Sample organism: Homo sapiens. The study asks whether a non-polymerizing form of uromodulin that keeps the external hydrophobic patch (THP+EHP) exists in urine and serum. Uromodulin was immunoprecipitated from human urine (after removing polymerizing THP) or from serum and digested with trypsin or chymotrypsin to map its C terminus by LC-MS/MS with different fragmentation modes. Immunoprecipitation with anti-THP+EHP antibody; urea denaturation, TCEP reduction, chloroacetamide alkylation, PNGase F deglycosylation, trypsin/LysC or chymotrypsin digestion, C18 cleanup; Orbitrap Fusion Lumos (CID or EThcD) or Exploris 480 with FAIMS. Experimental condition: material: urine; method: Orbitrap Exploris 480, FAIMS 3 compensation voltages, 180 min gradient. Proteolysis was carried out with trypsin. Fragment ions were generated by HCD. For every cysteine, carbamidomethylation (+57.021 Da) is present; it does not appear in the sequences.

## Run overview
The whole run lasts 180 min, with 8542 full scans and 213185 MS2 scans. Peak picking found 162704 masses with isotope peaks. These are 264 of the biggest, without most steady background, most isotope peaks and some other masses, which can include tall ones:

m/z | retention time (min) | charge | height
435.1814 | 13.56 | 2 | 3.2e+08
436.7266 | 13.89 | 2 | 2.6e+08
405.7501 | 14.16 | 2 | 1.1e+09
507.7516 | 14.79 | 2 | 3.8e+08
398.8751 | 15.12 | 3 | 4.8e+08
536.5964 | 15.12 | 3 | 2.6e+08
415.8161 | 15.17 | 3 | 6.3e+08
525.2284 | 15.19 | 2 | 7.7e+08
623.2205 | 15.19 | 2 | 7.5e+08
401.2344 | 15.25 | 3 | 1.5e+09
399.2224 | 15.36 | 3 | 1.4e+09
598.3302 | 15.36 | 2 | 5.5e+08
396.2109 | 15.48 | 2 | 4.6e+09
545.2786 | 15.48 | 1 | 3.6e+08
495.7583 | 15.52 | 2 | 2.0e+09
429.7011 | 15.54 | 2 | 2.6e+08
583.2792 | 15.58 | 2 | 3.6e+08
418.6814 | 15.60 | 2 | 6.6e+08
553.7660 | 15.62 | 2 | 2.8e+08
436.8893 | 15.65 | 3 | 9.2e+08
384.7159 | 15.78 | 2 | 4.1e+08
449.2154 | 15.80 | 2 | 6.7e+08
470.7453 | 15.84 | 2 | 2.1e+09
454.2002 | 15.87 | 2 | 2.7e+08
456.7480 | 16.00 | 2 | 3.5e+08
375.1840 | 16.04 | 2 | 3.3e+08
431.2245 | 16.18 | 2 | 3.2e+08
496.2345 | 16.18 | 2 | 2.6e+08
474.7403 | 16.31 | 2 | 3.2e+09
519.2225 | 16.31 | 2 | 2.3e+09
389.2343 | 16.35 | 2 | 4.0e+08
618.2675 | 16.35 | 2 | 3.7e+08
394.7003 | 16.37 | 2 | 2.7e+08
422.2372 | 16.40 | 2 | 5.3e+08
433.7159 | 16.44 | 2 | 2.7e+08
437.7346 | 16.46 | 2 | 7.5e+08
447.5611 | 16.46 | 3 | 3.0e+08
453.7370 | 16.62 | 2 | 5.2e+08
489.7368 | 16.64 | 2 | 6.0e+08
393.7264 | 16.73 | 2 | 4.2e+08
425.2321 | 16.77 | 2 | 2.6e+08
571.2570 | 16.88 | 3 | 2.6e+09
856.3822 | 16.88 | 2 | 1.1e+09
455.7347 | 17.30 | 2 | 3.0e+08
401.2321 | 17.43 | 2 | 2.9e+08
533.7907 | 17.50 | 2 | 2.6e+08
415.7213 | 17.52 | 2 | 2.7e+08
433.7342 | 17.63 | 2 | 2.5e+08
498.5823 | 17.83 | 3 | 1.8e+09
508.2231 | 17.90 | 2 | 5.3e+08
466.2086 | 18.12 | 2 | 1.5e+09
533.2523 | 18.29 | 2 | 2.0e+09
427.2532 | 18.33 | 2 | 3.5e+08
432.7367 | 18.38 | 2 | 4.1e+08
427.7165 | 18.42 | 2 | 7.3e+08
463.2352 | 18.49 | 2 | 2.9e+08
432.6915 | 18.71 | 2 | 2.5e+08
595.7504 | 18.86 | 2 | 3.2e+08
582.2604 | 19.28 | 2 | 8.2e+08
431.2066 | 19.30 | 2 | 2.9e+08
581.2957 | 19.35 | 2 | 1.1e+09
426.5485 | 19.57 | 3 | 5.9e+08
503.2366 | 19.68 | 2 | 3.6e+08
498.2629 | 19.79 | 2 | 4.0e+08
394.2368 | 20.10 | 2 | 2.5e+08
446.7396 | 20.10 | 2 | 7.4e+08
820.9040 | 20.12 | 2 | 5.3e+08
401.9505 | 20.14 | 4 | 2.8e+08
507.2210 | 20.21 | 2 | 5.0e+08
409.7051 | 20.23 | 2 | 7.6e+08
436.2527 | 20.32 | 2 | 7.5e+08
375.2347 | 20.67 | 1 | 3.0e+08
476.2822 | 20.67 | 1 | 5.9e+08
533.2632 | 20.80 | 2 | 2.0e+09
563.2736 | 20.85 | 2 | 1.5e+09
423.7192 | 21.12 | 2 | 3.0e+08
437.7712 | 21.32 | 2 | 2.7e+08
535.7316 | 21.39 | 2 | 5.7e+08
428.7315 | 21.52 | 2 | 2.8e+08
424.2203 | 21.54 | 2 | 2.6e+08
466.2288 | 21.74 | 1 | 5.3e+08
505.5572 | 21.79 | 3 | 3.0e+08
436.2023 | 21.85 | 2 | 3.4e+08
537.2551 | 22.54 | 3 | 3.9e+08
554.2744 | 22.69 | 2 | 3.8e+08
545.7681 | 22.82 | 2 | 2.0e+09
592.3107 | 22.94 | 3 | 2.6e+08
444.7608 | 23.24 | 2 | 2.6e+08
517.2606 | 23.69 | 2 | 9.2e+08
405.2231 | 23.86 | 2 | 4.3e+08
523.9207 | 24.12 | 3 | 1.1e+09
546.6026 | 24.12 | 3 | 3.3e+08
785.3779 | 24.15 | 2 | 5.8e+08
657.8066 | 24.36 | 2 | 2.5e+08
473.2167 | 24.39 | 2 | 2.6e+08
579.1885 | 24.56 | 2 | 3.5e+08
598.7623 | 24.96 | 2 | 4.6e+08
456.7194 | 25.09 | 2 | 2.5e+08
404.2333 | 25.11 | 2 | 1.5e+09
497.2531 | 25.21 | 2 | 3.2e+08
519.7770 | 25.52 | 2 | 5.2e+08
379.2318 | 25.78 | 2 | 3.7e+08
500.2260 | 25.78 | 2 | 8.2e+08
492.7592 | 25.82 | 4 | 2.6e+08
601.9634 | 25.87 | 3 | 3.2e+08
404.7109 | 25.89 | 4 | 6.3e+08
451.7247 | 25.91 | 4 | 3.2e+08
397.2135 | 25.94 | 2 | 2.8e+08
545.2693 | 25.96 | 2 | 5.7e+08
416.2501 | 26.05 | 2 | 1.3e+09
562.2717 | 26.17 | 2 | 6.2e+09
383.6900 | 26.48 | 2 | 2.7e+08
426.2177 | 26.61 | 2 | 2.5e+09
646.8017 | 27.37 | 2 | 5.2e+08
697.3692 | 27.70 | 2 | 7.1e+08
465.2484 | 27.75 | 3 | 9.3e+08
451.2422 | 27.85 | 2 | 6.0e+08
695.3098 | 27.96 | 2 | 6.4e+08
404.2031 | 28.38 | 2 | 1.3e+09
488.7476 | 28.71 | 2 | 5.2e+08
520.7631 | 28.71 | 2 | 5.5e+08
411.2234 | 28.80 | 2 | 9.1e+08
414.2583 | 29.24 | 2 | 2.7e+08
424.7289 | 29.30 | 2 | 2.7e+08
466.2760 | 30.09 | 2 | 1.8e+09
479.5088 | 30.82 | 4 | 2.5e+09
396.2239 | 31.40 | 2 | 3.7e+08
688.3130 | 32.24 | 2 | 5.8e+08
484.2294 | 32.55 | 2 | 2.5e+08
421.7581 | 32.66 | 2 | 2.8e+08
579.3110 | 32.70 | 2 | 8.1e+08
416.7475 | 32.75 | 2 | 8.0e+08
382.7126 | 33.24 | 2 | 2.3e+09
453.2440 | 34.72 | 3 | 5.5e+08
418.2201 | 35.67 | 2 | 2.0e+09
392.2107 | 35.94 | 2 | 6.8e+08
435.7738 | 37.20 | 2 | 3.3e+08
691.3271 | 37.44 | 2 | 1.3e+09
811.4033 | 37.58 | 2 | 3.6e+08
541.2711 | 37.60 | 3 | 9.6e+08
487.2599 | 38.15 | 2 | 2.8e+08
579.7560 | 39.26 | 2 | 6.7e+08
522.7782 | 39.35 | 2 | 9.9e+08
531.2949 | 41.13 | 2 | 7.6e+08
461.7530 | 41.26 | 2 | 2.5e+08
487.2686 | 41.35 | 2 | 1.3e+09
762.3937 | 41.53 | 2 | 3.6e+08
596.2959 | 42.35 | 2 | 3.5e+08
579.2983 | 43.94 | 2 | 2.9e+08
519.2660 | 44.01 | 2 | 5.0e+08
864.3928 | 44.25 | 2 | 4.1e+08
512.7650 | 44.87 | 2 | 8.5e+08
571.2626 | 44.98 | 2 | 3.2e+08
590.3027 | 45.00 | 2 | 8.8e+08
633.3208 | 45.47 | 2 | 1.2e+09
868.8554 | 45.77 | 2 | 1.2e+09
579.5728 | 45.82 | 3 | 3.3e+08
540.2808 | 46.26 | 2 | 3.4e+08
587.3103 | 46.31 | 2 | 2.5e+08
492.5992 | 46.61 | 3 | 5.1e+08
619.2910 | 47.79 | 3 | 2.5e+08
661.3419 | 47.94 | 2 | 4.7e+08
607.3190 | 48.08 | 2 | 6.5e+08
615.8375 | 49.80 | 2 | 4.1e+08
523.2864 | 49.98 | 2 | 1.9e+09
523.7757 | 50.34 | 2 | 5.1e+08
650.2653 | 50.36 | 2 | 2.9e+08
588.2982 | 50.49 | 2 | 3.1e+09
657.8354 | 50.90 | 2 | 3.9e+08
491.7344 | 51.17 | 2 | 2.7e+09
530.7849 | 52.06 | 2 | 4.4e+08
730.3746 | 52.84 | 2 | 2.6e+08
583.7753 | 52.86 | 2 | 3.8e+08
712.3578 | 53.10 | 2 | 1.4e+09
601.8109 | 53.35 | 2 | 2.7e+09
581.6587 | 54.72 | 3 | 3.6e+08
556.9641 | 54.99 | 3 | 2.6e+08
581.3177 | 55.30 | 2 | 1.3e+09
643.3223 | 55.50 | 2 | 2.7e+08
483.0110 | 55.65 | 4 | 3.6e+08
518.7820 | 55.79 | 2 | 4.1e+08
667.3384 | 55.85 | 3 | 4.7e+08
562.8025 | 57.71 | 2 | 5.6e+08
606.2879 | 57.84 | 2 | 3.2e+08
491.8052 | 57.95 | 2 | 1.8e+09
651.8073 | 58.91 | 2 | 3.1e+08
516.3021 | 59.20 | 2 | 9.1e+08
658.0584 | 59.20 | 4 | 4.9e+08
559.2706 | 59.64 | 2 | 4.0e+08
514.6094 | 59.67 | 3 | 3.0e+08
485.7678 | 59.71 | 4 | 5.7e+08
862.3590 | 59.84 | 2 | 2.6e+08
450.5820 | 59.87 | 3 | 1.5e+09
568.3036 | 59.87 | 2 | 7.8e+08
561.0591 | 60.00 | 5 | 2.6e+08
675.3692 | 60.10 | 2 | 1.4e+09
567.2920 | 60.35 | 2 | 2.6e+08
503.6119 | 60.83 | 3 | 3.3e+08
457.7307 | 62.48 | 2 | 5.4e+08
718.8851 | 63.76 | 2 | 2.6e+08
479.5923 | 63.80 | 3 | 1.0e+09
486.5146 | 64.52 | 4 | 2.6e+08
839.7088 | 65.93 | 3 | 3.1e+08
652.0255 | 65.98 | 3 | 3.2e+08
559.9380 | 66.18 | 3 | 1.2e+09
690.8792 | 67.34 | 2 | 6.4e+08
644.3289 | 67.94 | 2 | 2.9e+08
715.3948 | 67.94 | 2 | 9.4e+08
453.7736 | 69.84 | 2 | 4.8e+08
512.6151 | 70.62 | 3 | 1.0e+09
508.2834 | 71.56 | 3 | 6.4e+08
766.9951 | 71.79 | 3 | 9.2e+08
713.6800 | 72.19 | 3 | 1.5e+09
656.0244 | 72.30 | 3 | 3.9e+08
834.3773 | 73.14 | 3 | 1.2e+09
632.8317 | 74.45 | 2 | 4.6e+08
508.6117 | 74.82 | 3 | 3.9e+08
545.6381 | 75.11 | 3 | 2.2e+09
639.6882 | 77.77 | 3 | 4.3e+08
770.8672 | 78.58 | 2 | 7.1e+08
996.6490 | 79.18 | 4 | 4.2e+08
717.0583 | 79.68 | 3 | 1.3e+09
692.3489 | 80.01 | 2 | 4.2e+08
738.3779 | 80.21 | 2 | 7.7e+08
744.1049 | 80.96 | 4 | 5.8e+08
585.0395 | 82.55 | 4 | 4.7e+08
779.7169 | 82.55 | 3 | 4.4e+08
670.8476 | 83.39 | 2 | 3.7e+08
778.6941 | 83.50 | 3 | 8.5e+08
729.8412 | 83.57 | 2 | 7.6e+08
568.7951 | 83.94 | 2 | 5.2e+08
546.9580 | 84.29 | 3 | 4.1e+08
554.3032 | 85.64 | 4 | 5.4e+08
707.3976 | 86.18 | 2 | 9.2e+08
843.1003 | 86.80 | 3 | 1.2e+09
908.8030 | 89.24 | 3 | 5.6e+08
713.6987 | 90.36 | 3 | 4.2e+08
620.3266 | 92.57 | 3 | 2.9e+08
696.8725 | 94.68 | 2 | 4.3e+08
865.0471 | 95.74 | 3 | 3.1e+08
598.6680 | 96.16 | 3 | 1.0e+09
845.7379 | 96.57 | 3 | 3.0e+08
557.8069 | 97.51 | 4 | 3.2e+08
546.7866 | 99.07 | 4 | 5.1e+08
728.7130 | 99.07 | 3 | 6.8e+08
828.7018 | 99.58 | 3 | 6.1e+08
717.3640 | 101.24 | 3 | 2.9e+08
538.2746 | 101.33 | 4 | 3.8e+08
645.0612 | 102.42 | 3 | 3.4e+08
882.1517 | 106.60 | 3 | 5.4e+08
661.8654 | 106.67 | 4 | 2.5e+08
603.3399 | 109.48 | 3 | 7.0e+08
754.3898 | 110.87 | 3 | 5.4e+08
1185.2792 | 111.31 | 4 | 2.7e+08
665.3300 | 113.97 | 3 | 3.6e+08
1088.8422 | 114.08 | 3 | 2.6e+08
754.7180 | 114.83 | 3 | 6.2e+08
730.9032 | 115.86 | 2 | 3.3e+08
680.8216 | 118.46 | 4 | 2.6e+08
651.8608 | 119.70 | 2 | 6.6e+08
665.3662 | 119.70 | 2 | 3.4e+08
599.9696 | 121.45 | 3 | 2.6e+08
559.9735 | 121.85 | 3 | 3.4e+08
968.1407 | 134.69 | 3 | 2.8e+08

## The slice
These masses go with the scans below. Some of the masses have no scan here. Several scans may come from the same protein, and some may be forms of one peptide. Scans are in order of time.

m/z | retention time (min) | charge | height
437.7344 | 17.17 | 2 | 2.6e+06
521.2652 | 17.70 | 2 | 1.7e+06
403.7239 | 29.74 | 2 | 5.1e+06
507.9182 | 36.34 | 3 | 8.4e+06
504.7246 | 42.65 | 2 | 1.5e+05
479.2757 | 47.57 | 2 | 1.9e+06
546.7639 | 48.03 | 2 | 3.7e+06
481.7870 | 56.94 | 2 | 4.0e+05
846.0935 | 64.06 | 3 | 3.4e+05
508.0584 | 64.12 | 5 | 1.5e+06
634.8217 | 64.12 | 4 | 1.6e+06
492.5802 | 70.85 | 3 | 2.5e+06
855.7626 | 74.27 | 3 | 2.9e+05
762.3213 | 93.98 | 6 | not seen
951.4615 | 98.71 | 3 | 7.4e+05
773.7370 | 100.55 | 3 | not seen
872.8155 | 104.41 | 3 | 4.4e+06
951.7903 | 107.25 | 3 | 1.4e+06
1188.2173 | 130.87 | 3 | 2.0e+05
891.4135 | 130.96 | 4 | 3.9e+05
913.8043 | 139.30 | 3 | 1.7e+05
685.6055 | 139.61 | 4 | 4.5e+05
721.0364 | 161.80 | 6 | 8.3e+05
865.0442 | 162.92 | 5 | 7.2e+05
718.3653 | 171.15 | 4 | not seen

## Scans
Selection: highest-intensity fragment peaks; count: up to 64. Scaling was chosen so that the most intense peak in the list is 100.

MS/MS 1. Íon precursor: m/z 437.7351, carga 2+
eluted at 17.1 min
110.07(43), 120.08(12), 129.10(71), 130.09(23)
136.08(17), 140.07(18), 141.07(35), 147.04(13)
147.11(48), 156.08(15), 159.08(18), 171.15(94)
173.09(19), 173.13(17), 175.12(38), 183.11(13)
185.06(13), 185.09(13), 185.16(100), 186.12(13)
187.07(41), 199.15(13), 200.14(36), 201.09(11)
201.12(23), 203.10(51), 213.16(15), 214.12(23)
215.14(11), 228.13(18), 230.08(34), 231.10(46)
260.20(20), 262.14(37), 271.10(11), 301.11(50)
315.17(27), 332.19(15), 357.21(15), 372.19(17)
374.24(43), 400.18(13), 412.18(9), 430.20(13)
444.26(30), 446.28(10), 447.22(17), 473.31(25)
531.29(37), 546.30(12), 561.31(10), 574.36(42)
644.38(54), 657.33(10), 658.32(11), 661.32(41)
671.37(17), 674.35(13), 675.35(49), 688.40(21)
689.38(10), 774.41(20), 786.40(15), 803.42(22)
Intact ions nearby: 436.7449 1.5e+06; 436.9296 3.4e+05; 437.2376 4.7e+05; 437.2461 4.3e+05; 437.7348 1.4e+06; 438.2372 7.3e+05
Possible identities: none found

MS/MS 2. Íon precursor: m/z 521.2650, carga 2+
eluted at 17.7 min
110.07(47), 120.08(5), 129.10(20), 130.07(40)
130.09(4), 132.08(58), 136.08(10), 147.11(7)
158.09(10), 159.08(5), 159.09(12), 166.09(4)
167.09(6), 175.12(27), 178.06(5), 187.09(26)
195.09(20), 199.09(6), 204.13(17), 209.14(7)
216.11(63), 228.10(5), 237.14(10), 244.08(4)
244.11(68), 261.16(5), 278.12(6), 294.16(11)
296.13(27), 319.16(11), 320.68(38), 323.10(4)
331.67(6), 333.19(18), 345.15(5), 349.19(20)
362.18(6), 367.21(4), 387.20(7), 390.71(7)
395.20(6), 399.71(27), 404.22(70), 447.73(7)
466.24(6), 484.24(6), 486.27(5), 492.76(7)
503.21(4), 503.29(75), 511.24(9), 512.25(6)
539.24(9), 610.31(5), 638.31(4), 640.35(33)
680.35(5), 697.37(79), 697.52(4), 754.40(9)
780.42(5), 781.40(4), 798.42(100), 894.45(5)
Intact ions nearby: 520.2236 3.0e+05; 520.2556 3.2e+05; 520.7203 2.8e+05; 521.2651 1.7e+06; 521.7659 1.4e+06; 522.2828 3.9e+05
Possible identities:
- GWTGHVAGTR - very high
From: Nicotinate-nucleotide pyrophosphorylase [carboxylating] (QPRT, Q15274)
Peak identities:
110.07 → immonium H
158.09 → y1-NH3
159.08 → int. TG
159.09 → immonium W
167.09 → int. GH-CO
175.12 → y1
195.09 → int. GH
209.14 → int. HV-CO
216.11 → a2
237.14 → int. HV
244.11 → b2
278.12 → int. TGH-H2O
294.16 → int. GHV
296.13 → int. TGH
320.68 → y6 2+
333.19 → y3
345.15 → b3
349.19 → y7 2+
387.20 → y4-NH3
390.71 → y8-H2O 2+
395.20 → int. TGHV
399.71 → y8 2+
404.22 → y4
484.24 → y9-NH3 2+
492.76 → y9 2+
503.29 → y5
511.24 → a5
539.24 → b5
610.31 → a6
638.31 → b6
640.35 → y6
680.35 → y7-NH3
697.37 → y7
780.42 → y8-H2O
798.42 → y8

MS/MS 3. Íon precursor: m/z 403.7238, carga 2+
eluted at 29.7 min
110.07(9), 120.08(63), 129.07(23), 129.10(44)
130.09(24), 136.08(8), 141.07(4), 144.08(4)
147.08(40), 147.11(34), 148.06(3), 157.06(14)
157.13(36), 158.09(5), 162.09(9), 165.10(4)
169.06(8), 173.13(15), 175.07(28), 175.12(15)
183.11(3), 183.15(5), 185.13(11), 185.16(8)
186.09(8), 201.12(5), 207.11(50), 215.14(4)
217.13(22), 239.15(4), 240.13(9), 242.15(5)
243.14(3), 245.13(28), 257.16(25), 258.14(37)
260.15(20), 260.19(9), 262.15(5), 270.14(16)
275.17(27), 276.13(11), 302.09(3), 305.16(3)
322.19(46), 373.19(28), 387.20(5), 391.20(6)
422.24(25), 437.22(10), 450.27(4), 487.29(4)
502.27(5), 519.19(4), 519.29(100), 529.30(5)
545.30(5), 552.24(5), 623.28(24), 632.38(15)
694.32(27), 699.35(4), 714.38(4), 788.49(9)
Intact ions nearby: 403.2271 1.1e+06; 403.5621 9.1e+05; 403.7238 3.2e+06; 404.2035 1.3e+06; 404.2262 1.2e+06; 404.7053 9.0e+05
Possible identities:
- SSLPFQK - very high
From: Nuclear transport factor 2 (NUTF2, P61970)
Peak identities:
120.08 → immonium F
129.10 → y1-H2O
130.09 → y1-NH3
147.08 → a2
147.11 → y1
157.06 → b2-H2O
173.13 → int. SL-CO
175.07 → b2
183.11 → int. SL-H2O
201.12 → int. SL
217.13 → int. PF-CO
245.13 → int. PF
257.16 → y2-H2O
258.14 → y2-NH3
260.15 → y4 2+
270.14 → b3-H2O
275.17 → y2
276.13 → int. FQ
373.19 → int. PFQ
422.24 → y3
502.27 → y4-NH3
519.29 → y4
632.38 → y5

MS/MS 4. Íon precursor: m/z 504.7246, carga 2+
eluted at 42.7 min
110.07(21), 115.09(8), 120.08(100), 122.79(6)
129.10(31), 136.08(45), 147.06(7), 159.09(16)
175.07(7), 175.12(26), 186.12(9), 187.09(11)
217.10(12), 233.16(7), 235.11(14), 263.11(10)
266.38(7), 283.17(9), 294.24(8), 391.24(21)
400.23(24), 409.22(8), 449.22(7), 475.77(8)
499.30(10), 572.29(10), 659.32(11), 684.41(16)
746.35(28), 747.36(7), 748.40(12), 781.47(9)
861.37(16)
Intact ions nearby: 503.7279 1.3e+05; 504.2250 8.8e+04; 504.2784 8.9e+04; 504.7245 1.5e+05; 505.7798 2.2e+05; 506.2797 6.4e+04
Possible identities:
- FDSSYSFR - very high
From: Lysosomal thioesterase PPT2 (PPT2, Q9UMR5)
Peak identities:
120.08 → immonium F
136.08 → immonium Y
175.07 → int. SS
175.12 → y1
235.11 → a2
263.11 → b2
409.22 → y3
572.29 → y4
659.32 → y5
746.35 → y6
861.37 → y7

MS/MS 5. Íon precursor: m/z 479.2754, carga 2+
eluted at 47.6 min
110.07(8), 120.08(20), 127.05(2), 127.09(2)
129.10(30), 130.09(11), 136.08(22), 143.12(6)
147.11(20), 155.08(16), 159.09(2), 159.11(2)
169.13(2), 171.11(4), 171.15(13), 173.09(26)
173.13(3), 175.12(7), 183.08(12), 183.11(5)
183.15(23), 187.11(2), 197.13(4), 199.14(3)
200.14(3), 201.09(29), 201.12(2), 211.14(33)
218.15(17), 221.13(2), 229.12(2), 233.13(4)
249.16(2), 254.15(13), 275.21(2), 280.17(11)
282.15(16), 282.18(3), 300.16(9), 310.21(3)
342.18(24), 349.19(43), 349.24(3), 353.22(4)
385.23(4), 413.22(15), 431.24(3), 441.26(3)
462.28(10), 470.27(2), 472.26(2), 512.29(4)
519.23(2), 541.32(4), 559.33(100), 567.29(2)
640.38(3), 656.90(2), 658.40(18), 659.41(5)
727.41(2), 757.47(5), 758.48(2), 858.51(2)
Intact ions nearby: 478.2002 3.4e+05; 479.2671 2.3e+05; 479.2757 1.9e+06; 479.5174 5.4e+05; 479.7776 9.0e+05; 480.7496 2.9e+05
Possible identities:
- EAVVPIMAK - very high
From: Lysosomal thioesterase PPT2 (PPT2, Q9UMR5)
Peak identities:
129.10 → y1-H2O
130.09 → y1-NH3
143.12 → int. AV-CO
147.11 → y1
169.13 → int. VP-CO
171.11 → int. AV
171.15 → int. VV-CO
173.09 → a2
183.08 → b2-H2O
183.15 → int. PI-CO
197.13 → int. VP
199.14 → int. VV
200.14 → y2-H2O
201.09 → b2
201.12 → y2-NH3
211.14 → int. PI
218.15 → y2
280.17 → y5 2+
282.15 → b3-H2O
300.16 → b3
310.21 → int. VPI
342.18 → int. PIM
349.19 → y3
413.22 → int. PIMA
441.26 → int. VPIM
462.28 → y4
470.27 → precursor-H2O 2+
559.33 → y5
658.40 → y6
757.47 → y7

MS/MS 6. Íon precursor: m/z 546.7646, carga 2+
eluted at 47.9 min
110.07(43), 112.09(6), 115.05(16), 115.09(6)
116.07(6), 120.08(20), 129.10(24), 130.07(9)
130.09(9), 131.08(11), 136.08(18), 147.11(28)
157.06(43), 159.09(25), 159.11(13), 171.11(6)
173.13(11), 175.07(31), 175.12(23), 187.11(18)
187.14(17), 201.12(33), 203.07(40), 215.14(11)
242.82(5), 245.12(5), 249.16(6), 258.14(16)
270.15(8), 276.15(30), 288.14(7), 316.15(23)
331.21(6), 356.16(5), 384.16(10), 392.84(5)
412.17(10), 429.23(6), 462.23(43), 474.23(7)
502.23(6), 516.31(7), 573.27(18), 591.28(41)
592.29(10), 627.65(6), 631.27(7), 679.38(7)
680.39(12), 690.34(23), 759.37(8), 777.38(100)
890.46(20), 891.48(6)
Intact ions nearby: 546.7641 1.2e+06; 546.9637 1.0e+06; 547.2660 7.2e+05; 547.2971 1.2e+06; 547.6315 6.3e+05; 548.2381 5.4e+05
Possible identities:
- SDISVEWEK - very high
Peak identities:
129.10 → y1-H2O
130.09 → y1-NH3
147.11 → y1
159.09 → immonium W
159.11 → int. SV-CO
173.13 → int. IS-CO
175.07 → a2
187.11 → int. SV
201.12 → int. IS
203.07 → b2
258.14 → y2-H2O
276.15 → y2
316.15 → b3
462.23 → y3
502.23 → int. SVEW
573.27 → y4-H2O
591.28 → y4
759.37 → y6-H2O
777.38 → y6
890.46 → y7

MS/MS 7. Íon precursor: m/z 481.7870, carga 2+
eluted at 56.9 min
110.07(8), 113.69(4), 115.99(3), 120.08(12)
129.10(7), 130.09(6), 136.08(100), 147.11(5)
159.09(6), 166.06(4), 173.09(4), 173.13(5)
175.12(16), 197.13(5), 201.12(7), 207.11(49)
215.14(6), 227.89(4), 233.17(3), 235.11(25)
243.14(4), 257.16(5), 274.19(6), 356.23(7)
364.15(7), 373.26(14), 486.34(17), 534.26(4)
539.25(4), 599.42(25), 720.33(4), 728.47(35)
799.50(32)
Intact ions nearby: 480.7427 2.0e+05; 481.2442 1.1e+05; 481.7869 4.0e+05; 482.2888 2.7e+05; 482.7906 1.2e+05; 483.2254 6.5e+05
Possible identities:
- YAELIVVR - very high
From: Protocadherin-18 (PCDH18, Q9HCL0)
Peak identities:
136.08 → immonium Y
175.12 → y1
207.11 → a2
215.14 → int. EL-CO
235.11 → b2
243.14 → int. EL
257.16 → y2-NH3
274.19 → y2
356.23 → y3-NH3
364.15 → b3
373.26 → y3
486.34 → y4
599.42 → y5
728.47 → y6
799.50 → y7

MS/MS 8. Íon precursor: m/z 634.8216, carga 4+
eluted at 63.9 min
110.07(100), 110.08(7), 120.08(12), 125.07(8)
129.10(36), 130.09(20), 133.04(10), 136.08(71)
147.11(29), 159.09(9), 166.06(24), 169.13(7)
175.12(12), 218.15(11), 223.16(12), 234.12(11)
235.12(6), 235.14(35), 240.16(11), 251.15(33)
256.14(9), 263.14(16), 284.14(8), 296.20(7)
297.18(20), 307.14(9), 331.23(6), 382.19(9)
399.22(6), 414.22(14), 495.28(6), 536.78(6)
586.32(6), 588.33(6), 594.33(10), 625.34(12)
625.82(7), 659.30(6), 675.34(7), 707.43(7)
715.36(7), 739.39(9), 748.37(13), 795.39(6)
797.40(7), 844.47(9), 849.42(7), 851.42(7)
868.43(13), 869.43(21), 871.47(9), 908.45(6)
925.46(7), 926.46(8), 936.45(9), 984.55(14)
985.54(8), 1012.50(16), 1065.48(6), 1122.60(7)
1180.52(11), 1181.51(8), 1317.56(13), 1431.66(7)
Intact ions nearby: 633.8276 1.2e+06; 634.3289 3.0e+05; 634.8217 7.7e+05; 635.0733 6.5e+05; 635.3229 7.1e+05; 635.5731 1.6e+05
Possible identities:
- VYIHPFHLVIHN(deam)ESTCEQLAK - very high
From: Angiotensinogen (AGT, P01019)
Peak identities:
110.07 → immonium H
120.08 → immonium F
129.10 → y1-H2O
130.09 → y1-NH3
133.04 → immonium C(cam)
136.08 → immonium Y
147.11 → y1
218.15 → y2
223.16 → int. IH-CO
235.12 → int. HP
235.14 → a2
251.15 → int. IH
263.14 → b2
331.23 → y3
382.19 → int. HPF
414.22 → int. YIH
495.28 → b4-H2O
588.33 → y5
659.30 → y11 2+
675.34 → y17 3+
739.39 → b6-H2O
748.37 → y6
797.40 → b20 3+
849.42 → y7
936.45 → y8
1012.50 → y17 2+
1065.48 → y9
1180.52 → y10
1317.56 → y11

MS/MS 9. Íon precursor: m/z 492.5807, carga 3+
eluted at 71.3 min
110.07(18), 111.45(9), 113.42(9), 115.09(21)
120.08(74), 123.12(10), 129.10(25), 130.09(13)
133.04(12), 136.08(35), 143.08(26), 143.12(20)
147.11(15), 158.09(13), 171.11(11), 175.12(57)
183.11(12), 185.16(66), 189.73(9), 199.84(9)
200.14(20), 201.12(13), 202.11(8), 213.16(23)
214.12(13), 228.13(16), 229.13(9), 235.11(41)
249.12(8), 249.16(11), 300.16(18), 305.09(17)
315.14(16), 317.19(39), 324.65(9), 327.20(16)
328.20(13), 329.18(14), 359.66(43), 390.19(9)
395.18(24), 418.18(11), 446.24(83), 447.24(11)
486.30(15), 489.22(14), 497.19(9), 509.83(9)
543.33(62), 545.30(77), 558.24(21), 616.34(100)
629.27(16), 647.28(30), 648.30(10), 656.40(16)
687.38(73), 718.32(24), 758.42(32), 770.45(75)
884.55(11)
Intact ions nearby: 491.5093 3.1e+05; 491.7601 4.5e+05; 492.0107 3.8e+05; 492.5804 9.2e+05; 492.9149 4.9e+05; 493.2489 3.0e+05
Possible identities:
- CSGIASAAAAAVEAAR - very high
From: Nicotinate-nucleotide pyrophosphorylase [carboxylating] (QPRT, Q15274)
Peak identities:
115.09 → int. AA-CO
133.04 → a1
143.08 → int. AA
143.12 → int. GI-CO
158.09 → y1-NH3
171.11 → int. GI
175.12 → y1
214.12 → int. AAA
229.13 → y2-NH3
300.16 → y3-NH3
305.09 → b3
317.19 → y3
329.18 → int. SGIA
418.18 → b4
446.24 → y4
489.22 → b5
545.30 → y5
558.24 → b6-H2O
616.34 → y6
629.27 → b7-H2O
647.28 → b7
687.38 → y7
718.32 → b8
758.42 → y8

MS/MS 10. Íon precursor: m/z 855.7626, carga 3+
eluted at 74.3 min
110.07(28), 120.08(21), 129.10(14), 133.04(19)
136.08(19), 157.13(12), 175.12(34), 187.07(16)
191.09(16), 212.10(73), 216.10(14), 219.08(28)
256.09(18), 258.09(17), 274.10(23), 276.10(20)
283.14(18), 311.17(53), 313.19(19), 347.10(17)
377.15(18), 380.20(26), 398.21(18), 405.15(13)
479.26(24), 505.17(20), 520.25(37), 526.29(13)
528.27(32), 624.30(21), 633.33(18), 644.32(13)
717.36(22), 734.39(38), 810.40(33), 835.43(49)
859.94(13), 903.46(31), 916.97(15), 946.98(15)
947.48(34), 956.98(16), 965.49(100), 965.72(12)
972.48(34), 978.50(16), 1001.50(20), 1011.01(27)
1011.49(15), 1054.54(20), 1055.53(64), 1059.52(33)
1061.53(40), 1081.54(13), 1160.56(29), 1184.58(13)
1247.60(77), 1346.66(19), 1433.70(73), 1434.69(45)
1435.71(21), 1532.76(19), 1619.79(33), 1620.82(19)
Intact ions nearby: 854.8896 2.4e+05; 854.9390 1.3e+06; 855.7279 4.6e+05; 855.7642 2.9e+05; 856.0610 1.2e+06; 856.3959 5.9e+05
Possible identities: no reliable match
Some peaks fit a peptide that may have been co-isolated: MSGECAPNVSVSVSTSHTTISGGGSR, 3+, precursor 855.73. Ions: y1 175.12, b2 219.08, b3 276.10, b4 405.15, y6 520.25, y7 633.33, y9 835.43, y10 972.48, y11 1059.52, y12 1160.56, y13 1247.60, y14 1346.66, y15 1433.70, y16 1532.76, y17 1619.79

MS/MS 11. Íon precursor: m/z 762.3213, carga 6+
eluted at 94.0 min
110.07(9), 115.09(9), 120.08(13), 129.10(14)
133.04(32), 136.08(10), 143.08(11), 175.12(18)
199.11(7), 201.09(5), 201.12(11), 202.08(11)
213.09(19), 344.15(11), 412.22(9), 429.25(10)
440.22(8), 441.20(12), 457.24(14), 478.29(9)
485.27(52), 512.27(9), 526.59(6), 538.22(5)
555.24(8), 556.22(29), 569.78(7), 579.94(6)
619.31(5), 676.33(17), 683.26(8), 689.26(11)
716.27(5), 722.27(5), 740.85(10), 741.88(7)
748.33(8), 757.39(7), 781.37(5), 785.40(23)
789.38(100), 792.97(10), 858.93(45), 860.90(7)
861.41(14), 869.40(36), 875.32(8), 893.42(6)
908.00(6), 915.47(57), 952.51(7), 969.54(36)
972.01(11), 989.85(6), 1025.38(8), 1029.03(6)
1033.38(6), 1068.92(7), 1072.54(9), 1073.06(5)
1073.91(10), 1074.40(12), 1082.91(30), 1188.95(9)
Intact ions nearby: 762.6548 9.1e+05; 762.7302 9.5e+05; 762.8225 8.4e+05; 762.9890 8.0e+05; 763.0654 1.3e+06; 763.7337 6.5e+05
Possible identities: no peptide assigned

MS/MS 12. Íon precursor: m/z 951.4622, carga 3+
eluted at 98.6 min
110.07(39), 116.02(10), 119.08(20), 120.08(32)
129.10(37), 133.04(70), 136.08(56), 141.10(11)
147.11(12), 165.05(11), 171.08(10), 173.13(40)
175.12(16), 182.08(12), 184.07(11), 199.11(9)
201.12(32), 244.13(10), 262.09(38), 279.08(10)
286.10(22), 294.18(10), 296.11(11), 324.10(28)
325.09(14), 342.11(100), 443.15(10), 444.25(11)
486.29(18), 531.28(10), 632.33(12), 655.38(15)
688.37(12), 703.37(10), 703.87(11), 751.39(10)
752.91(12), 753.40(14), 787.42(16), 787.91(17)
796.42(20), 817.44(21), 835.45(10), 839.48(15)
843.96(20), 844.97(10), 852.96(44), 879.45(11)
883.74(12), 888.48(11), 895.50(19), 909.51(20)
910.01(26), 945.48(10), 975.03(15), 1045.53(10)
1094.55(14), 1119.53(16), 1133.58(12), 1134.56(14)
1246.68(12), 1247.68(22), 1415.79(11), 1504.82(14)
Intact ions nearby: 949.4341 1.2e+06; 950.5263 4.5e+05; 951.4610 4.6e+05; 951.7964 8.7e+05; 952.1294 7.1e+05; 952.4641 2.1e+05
Possible identities:
- TVDKSTGKPTLYNVSLIMSDTASTCY - very high
Peak identities:
133.04 → immonium C(cam)
136.08 → immonium Y
173.13 → a2
182.08 → y1
201.12 → b2
324.10 → y2-H2O
342.11 → y2
443.15 → y3
444.25 → b4
531.28 → b5
632.33 → b6
688.37 → int. PTLYNV
703.37 → b13 2+
752.91 → b14 2+
753.40 → b14 2+ iso1
787.42 → b15-H2O 2+
787.91 → b15-NH3 2+
796.42 → b15 2+
817.44 → b8
843.96 → b16-H2O 2+
852.96 → b16 2+
909.51 → b17 2+
910.01 → b17 2+ iso1
975.03 → b18 2+
1504.82 → b14

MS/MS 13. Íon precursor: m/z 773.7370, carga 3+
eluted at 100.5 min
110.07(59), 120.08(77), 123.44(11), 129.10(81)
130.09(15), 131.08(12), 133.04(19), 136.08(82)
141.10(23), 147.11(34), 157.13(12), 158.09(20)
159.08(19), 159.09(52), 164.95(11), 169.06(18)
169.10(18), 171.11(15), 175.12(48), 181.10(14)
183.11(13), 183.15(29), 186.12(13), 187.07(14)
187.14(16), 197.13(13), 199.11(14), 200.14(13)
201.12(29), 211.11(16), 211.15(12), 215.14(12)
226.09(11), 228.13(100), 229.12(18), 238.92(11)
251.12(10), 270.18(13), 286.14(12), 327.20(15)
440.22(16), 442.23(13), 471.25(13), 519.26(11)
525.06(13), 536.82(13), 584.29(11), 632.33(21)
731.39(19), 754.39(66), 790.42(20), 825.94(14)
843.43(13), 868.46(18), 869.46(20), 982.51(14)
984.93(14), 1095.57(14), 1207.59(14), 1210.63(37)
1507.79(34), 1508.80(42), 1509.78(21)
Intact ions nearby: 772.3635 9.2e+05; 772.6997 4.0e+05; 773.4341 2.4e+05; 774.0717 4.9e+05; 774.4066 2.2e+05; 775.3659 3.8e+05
Possible identities:
- LNVEVDAAPTVDLNHVLNETR - very high
Peak identities:
110.07 → immonium H
158.09 → y1-NH3
175.12 → y1
200.14 → a2
211.11 → b2-NH3
228.13 → b2
251.12 → y4-H2O 2+
286.14 → int. VDA
327.20 → b3
442.23 → int. NVEV
519.26 → y4
632.33 → y5
731.39 → y6
754.39 → y13 2+
868.46 → y7
869.46 → y7 iso1
982.51 → y8
1095.57 → y9
1207.59 → b12-NH3
1210.63 → y10
1507.79 → y13
1508.80 → y13 iso1

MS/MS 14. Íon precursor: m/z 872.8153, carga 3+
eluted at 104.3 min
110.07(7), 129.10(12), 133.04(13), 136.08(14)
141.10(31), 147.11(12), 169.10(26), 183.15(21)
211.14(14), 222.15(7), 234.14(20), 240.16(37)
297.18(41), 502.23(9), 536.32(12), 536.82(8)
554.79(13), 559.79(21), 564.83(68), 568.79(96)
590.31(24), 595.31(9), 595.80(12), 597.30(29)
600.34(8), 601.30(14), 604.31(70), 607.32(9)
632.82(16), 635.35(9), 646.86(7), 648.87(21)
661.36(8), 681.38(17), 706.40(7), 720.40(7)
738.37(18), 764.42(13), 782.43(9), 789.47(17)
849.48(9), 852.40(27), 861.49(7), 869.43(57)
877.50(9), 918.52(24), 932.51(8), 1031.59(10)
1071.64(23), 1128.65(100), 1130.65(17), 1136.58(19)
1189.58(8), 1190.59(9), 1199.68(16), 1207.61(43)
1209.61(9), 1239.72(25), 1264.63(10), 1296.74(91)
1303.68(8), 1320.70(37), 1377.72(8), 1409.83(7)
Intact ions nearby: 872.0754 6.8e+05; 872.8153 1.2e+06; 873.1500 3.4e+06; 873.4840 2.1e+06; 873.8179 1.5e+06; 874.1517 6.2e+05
Possible identities:
- VAEVRGPAHCLLLGERVALNTLAR picked at isotope +1 - low
From: Nicotinate-nucleotide pyrophosphorylase [carboxylating] (QPRT, Q15274), if the peptide is right
Peak identities:
110.07 → immonium H
133.04 → immonium C(cam)
595.31 → b6-NH3
595.80 → b11 2+
600.34 → y11 2+
918.52 → y16 2+
1190.59 → b11
1199.68 → y11
1303.68 → b12

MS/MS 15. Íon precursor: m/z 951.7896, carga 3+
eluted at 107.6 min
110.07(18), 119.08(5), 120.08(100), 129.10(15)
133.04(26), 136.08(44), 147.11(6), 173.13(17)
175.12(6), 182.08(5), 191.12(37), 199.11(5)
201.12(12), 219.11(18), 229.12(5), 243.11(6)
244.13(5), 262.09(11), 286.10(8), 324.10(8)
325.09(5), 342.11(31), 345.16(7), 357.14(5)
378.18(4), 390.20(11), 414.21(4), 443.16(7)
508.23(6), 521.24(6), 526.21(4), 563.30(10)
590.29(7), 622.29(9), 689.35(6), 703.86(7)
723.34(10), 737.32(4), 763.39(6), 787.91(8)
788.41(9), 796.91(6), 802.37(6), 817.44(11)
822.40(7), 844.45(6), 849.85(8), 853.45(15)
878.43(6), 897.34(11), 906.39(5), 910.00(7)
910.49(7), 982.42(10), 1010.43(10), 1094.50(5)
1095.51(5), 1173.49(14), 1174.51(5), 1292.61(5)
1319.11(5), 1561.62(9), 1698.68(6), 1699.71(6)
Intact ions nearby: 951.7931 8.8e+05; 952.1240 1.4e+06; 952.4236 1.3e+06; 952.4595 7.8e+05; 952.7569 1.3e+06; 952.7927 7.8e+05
Relative to scan 12, the neutral mass is about 0.98 Da heavier. The peaks in common include that scan's b2, b8, y1, y2 and y3. Moved by the same mass, divided by the ion's charge: scan 12's b13 2+ to 703.86, b15 2+ to 796.91, b16 2+ to 853.45, b17 2+ to 910.00.
Possible identities:
- TVDKSTGKPTLYN(deam)VSLIMSDTASTCY - high
Peak identities:
133.04 → immonium C(cam)
136.08 → immonium Y
173.13 → a2
182.08 → y1
201.12 → b2
324.10 → y2-H2O
342.11 → y2
443.16 → y3
590.29 → int. PTLYN(deam)
689.35 → b7
703.86 → b13 2+
787.91 → b15-H2O 2+
788.41 → b15-NH3 2+
796.91 → b15 2+
817.44 → b8
844.45 → b16-H2O 2+
853.45 → b16 2+
910.00 → b17 2+

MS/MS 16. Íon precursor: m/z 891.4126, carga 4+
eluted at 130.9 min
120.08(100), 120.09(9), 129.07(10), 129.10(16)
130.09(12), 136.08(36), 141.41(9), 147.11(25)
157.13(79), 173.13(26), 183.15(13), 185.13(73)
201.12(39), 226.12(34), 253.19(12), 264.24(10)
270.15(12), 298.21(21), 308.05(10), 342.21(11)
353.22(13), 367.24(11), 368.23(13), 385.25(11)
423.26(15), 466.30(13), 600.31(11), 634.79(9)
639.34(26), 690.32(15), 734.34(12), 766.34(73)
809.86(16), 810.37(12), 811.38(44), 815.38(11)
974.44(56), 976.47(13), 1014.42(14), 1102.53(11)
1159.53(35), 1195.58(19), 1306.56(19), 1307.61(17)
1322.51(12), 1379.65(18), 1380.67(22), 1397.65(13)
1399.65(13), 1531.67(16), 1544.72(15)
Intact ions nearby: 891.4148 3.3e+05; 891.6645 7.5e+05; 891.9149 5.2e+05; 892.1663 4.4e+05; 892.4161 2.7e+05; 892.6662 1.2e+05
Possible identities:
- ALLSVMDDHNVDSFISLSSPQM(ox)GQYGDTDYLK - very high
From: Lysosomal thioesterase PPT2 (PPT2, Q9UMR5)
Peak identities:
120.08 → immonium F
129.10 → y1-H2O
130.09 → y1-NH3
136.08 → immonium Y
147.11 → y1
157.13 → a2
173.13 → int. LS-CO
185.13 → b2
201.12 → int. LS
226.12 → int. PQ
298.21 → b3
367.24 → b4-H2O
385.25 → b4
423.26 → y3
466.30 → b5-H2O
639.34 → y5
690.32 → b13-H2O 2+
734.34 → y13-CH4SO 2+
766.34 → y13 2+
809.86 → y14 2+
811.38 → y7
974.44 → y8
1102.53 → y9
1159.53 → y10
1195.58 → b11
1306.56 → y11
1379.65 → b13-H2O
1397.65 → b13
1531.67 → y13
1544.72 → b14

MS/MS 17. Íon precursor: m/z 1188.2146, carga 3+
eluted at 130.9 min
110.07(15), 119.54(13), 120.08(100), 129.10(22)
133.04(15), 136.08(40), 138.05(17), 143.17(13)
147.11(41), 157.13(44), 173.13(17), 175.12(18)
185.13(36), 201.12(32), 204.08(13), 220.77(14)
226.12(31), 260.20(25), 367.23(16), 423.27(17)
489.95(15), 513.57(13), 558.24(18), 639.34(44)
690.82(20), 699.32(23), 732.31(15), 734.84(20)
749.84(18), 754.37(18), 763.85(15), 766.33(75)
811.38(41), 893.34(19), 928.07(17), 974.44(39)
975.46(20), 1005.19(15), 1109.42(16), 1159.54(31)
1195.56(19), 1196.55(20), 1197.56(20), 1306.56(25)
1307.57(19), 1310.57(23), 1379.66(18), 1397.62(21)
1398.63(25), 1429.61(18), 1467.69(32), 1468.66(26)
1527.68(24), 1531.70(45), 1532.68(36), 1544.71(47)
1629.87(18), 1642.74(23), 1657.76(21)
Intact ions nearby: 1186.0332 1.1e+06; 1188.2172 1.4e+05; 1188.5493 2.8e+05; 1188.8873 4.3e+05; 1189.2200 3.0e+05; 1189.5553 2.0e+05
Same neutral mass as scan 16, at another charge and at about the same time. The peaks in common include that scan's y3, y5, y7, y8, y10, y11, y13 and y13 2+.
Possible identities:
- ALLSVMDDHNVDSFISLSSPQM(ox)GQYGDTDYLK - high
From: Lysosomal thioesterase PPT2 (PPT2, Q9UMR5)
Peak identities:
110.07 → immonium H
120.08 → immonium F
129.10 → y1-H2O
136.08 → immonium Y
147.11 → y1
157.13 → a2
173.13 → int. LS-CO
185.13 → b2
201.12 → int. LS
226.12 → int. PQ
260.20 → y2
367.23 → b4-H2O
423.27 → y3
639.34 → y5
690.82 → b13-NH3 2+
699.32 → b13 2+
754.37 → y6
763.85 → b14-H2O 2+
766.33 → y13 2+
811.38 → y7
974.44 → y8
1159.54 → y10
1195.56 → b11
1306.56 → y11
1397.62 → b13
1398.63 → b13 iso1
1467.69 → y13-CH4SO
1527.68 → b14-NH3
1531.70 → y13
1544.71 → b14

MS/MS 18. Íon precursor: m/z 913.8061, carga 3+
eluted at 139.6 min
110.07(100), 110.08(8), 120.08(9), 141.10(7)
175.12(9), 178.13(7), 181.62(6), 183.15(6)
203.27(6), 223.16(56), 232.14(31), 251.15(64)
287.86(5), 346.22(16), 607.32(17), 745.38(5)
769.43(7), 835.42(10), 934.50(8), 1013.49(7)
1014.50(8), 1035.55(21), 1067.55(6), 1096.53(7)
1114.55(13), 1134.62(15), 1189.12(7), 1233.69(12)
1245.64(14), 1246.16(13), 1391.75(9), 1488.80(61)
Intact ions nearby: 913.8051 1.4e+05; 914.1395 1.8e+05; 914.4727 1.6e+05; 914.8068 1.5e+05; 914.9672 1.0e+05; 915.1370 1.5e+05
Possible identities:
- HLLEYIN(deam)ETHPGTVVTVLDLFDGR - high
From: Lysosomal thioesterase PPT2 (PPT2, Q9UMR5)
Peak identities:
110.07 → immonium H
120.08 → immonium F
175.12 → y1
223.16 → a2
232.14 → y2
251.15 → b2
346.22 → b3-H2O
607.32 → y5
769.43 → b6
835.42 → y7
934.50 → y8
1013.49 → b8
1014.50 → b8 iso1
1035.55 → y9
1096.53 → b9-H2O
1114.55 → b9
1134.62 → y10
1233.69 → y11
1245.64 → b22-H2O 2+
1391.75 → y13
1488.80 → y14

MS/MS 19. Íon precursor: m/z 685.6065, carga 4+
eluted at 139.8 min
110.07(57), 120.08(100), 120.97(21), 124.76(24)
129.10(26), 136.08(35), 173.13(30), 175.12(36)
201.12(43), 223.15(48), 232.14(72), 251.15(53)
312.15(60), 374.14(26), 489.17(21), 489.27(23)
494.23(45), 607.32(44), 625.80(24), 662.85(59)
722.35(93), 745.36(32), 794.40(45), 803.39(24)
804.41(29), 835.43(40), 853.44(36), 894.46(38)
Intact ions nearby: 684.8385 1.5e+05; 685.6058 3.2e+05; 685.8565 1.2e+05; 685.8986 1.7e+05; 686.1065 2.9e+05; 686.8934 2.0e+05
Same neutral mass as scan 18, at another charge and at about the same time. Shared peaks include that scan's b2, y1, y2, y5 and y7.
Possible identities:
- HLLEYIN(deam)ETHPGTVVTVLDLFDGR - high
- HLLEYINETHPGTVVTVLDLFDGR picked at isotope +1 - very low
From: Lysosomal thioesterase PPT2 (PPT2, Q9UMR5)
Peak identities for the first candidate:
110.07 → immonium H
120.08 → immonium F
136.08 → immonium Y
173.13 → int. TV-CO
175.12 → y1
201.12 → int. TV
223.15 → a2
232.14 → y2
251.15 → b2
494.23 → y4
607.32 → y5
722.35 → y6
745.36 → b13-NH3 2+
794.40 → b14-H2O 2+
803.39 → b14 2+
835.43 → y7
894.46 → b16-H2O 2+

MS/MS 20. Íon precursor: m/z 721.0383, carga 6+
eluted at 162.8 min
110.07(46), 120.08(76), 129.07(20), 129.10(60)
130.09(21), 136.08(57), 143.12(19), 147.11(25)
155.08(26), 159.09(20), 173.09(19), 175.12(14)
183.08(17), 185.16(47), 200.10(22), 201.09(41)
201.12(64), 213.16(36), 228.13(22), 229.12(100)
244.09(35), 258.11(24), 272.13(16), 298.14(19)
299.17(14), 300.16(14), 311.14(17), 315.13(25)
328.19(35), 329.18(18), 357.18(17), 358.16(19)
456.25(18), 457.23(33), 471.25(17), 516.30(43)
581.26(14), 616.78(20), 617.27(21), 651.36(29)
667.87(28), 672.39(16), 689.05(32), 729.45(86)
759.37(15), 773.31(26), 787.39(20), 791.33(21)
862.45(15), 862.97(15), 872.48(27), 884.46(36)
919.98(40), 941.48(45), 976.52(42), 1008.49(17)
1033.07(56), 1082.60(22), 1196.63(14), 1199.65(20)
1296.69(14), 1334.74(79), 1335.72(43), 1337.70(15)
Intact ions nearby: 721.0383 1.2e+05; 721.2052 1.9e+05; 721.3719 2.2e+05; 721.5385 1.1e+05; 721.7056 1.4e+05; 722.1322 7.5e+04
Possible identities:
- VEVECSSLQEAVQAAEAGADLVLLDNFKPEELHPTATVLK - high
From: Nicotinate-nucleotide pyrophosphorylase [carboxylating] (QPRT, Q15274)
Peak identities:
110.07 → immonium H
120.08 → immonium F
129.07 → int. AG
129.10 → y1-H2O
130.09 → y1-NH3
147.11 → y1
155.08 → int. TA-H2O
173.09 → int. TA
183.08 → int. EA-H2O
185.16 → int. LV-CO
200.10 → int. QA
201.09 → int. EA
201.12 → a2
213.16 → int. LV
228.13 → int. VQ
229.12 → b2
244.09 → int. GAD
258.11 → int. QE
272.13 → int. AAE
299.17 → int. AVQ
300.16 → int. EAV
315.13 → int. AGAD
328.19 → b3
329.18 → int. SLQ
357.18 → int. GADL
358.16 → int. EVE
456.25 → int. LLDN
457.23 → b4
617.27 → b5
651.36 → y17 3+
667.87 → y12 2+
689.05 → y18 3+
729.45 → y7
773.31 → b7-H2O
791.33 → b7
919.98 → y16 2+
976.52 → y17 2+
1033.07 → y18 2+
1082.60 → y19 2+
1334.74 → y12

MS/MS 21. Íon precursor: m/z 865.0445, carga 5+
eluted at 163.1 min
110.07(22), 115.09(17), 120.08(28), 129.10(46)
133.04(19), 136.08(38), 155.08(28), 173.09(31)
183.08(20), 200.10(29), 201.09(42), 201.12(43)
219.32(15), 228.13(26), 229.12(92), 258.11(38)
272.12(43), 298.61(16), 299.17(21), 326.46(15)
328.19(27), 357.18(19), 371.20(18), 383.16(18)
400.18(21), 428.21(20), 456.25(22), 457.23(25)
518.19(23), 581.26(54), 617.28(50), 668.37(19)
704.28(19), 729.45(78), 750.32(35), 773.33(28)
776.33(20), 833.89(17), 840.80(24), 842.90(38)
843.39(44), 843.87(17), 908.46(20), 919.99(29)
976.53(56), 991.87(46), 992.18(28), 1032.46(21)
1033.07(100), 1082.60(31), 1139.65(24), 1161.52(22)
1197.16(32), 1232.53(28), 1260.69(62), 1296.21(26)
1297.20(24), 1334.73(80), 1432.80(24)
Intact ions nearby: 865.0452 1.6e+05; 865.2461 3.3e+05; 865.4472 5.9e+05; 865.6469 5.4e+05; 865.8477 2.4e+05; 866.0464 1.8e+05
The same neutral mass as scan 20, at another charge and at about the same time. Shared peaks include that scan's b3, b4, y7, y12, y16 2+, y17 2+, y18 2+ and y19 2+.
Possible identities:
- VEVECSSLQEAVQAAEAGADLVLLDNFKPEELHPTATVLK - high
From: Nicotinate-nucleotide pyrophosphorylase [carboxylating] (QPRT, Q15274)
Peak identities:
110.07 → immonium H
120.08 → immonium F
129.10 → y1-H2O
133.04 → immonium C(cam)
155.08 → int. TA-H2O
173.09 → int. TA
183.08 → int. EA-H2O
200.10 → int. QA
201.09 → int. EA
201.12 → a2
228.13 → int. VQ
229.12 → b2
258.11 → int. QE
272.12 → int. AAE
328.19 → b3
357.18 → int. GADL
400.18 → int. QAAE
456.25 → int. LLDN
457.23 → b4
704.28 → b6
729.45 → y7
840.80 → y23 3+
919.99 → y16 2+
976.53 → y17 2+
1032.46 → b9
1033.07 → y18 2+
1082.60 → y19 2+
1161.52 → b10
1232.53 → b11
1260.69 → y23 2+
1296.21 → y24 2+
1334.73 → y12

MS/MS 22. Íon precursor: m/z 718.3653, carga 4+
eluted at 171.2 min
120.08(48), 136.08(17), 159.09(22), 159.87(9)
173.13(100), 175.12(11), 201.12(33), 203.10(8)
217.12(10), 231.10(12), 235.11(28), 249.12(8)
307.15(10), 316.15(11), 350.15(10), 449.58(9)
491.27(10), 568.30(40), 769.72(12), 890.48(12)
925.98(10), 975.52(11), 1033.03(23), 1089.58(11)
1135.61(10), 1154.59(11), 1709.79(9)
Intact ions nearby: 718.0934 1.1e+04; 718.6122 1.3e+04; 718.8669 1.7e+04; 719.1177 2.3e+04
Possible identities:
- SLDFTELDVAAEKIDRFMQAVTGWK - high
From: Angiotensinogen (AGT, P01019)
Peak identities:
120.08 → immonium F
159.09 → immonium W
173.13 → a2
201.12 → b2
231.10 → int. TE
249.12 → int. FT
316.15 → b3
491.27 → y4
769.72 → y20 3+
890.48 → y15 2+
925.98 → y16 2+
975.52 → y17 2+
1033.03 → y18 2+
1089.58 → y19 2+

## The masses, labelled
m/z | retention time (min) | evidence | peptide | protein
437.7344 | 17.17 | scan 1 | unknown | -
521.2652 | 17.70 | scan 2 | GWTGHVAGTR | QPRT
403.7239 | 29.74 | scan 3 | SSLPFQK | NUTF2
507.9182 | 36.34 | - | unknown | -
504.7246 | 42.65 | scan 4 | FDSSYSFR | PPT2
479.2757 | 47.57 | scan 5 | EAVVPIMAK | PPT2
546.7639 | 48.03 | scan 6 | SDISVEWEK | -
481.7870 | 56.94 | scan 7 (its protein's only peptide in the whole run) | YAELIVVR | PCDH18 (rests on one peptide)
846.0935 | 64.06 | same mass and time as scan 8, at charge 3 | VYIHPFHLVIHN(deam)ESTCEQLAK | AGT
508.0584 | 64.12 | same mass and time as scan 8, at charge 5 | VYIHPFHLVIHN(deam)ESTCEQLAK | AGT
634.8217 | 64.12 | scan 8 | VYIHPFHLVIHN(deam)ESTCEQLAK | AGT
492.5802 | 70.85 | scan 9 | CSGIASAAAAAVEAAR | QPRT
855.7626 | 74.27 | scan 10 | unknown | -
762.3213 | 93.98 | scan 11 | unknown | -
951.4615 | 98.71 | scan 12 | TVDKSTGKPTLYNVSLIMSDTASTCY | -
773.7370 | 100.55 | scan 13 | LNVEVDAAPTVDLNHVLNETR | -
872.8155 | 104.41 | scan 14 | VAEVRGPAHCLLLGERVALNTLAR picked at isotope +1 (only a guess) | QPRT, if the peptide is right
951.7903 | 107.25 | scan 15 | TVDKSTGKPTLYN(deam)VSLIMSDTASTCY | -
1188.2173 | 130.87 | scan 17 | ALLSVMDDHNVDSFISLSSPQM(ox)GQYGDTDYLK | PPT2
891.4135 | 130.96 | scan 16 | ALLSVMDDHNVDSFISLSSPQM(ox)GQYGDTDYLK | PPT2
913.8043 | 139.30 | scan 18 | HLLEYIN(deam)ETHPGTVVTVLDLFDGR | PPT2
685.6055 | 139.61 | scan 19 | HLLEYIN(deam)ETHPGTVVTVLDLFDGR | PPT2
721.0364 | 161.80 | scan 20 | VEVECSSLQEAVQAAEAGADLVLLDNFKPEELHPTATVLK | QPRT
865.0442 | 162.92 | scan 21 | VEVECSSLQEAVQAAEAGADLVLLDNFKPEELHPTATVLK | QPRT
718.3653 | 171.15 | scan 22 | SLDFTELDVAAEKIDRFMQAVTGWK | AGT

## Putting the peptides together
- Scans 2, 9, 20 and 21: 3 peptides of Nicotinate-nucleotide pyrophosphorylase [carboxylating] (QPRT, Q15274). These scans cover residues 111-126, 129-138 and 198-237 of its 297 residues. Scan 14 may belong here too.
- Scans 4, 5, 16, 17, 18 and 19: 4 peptides of Lysosomal thioesterase PPT2 (PPT2, Q9UMR5). These scans cover residues 46-77, 92-100 and 119-150 of its 302 residues.
- Scans 8 and 22: 2 peptides of Angiotensinogen (AGT, P01019). These scans cover residues 27-47 and 229-253 of its 476 residues.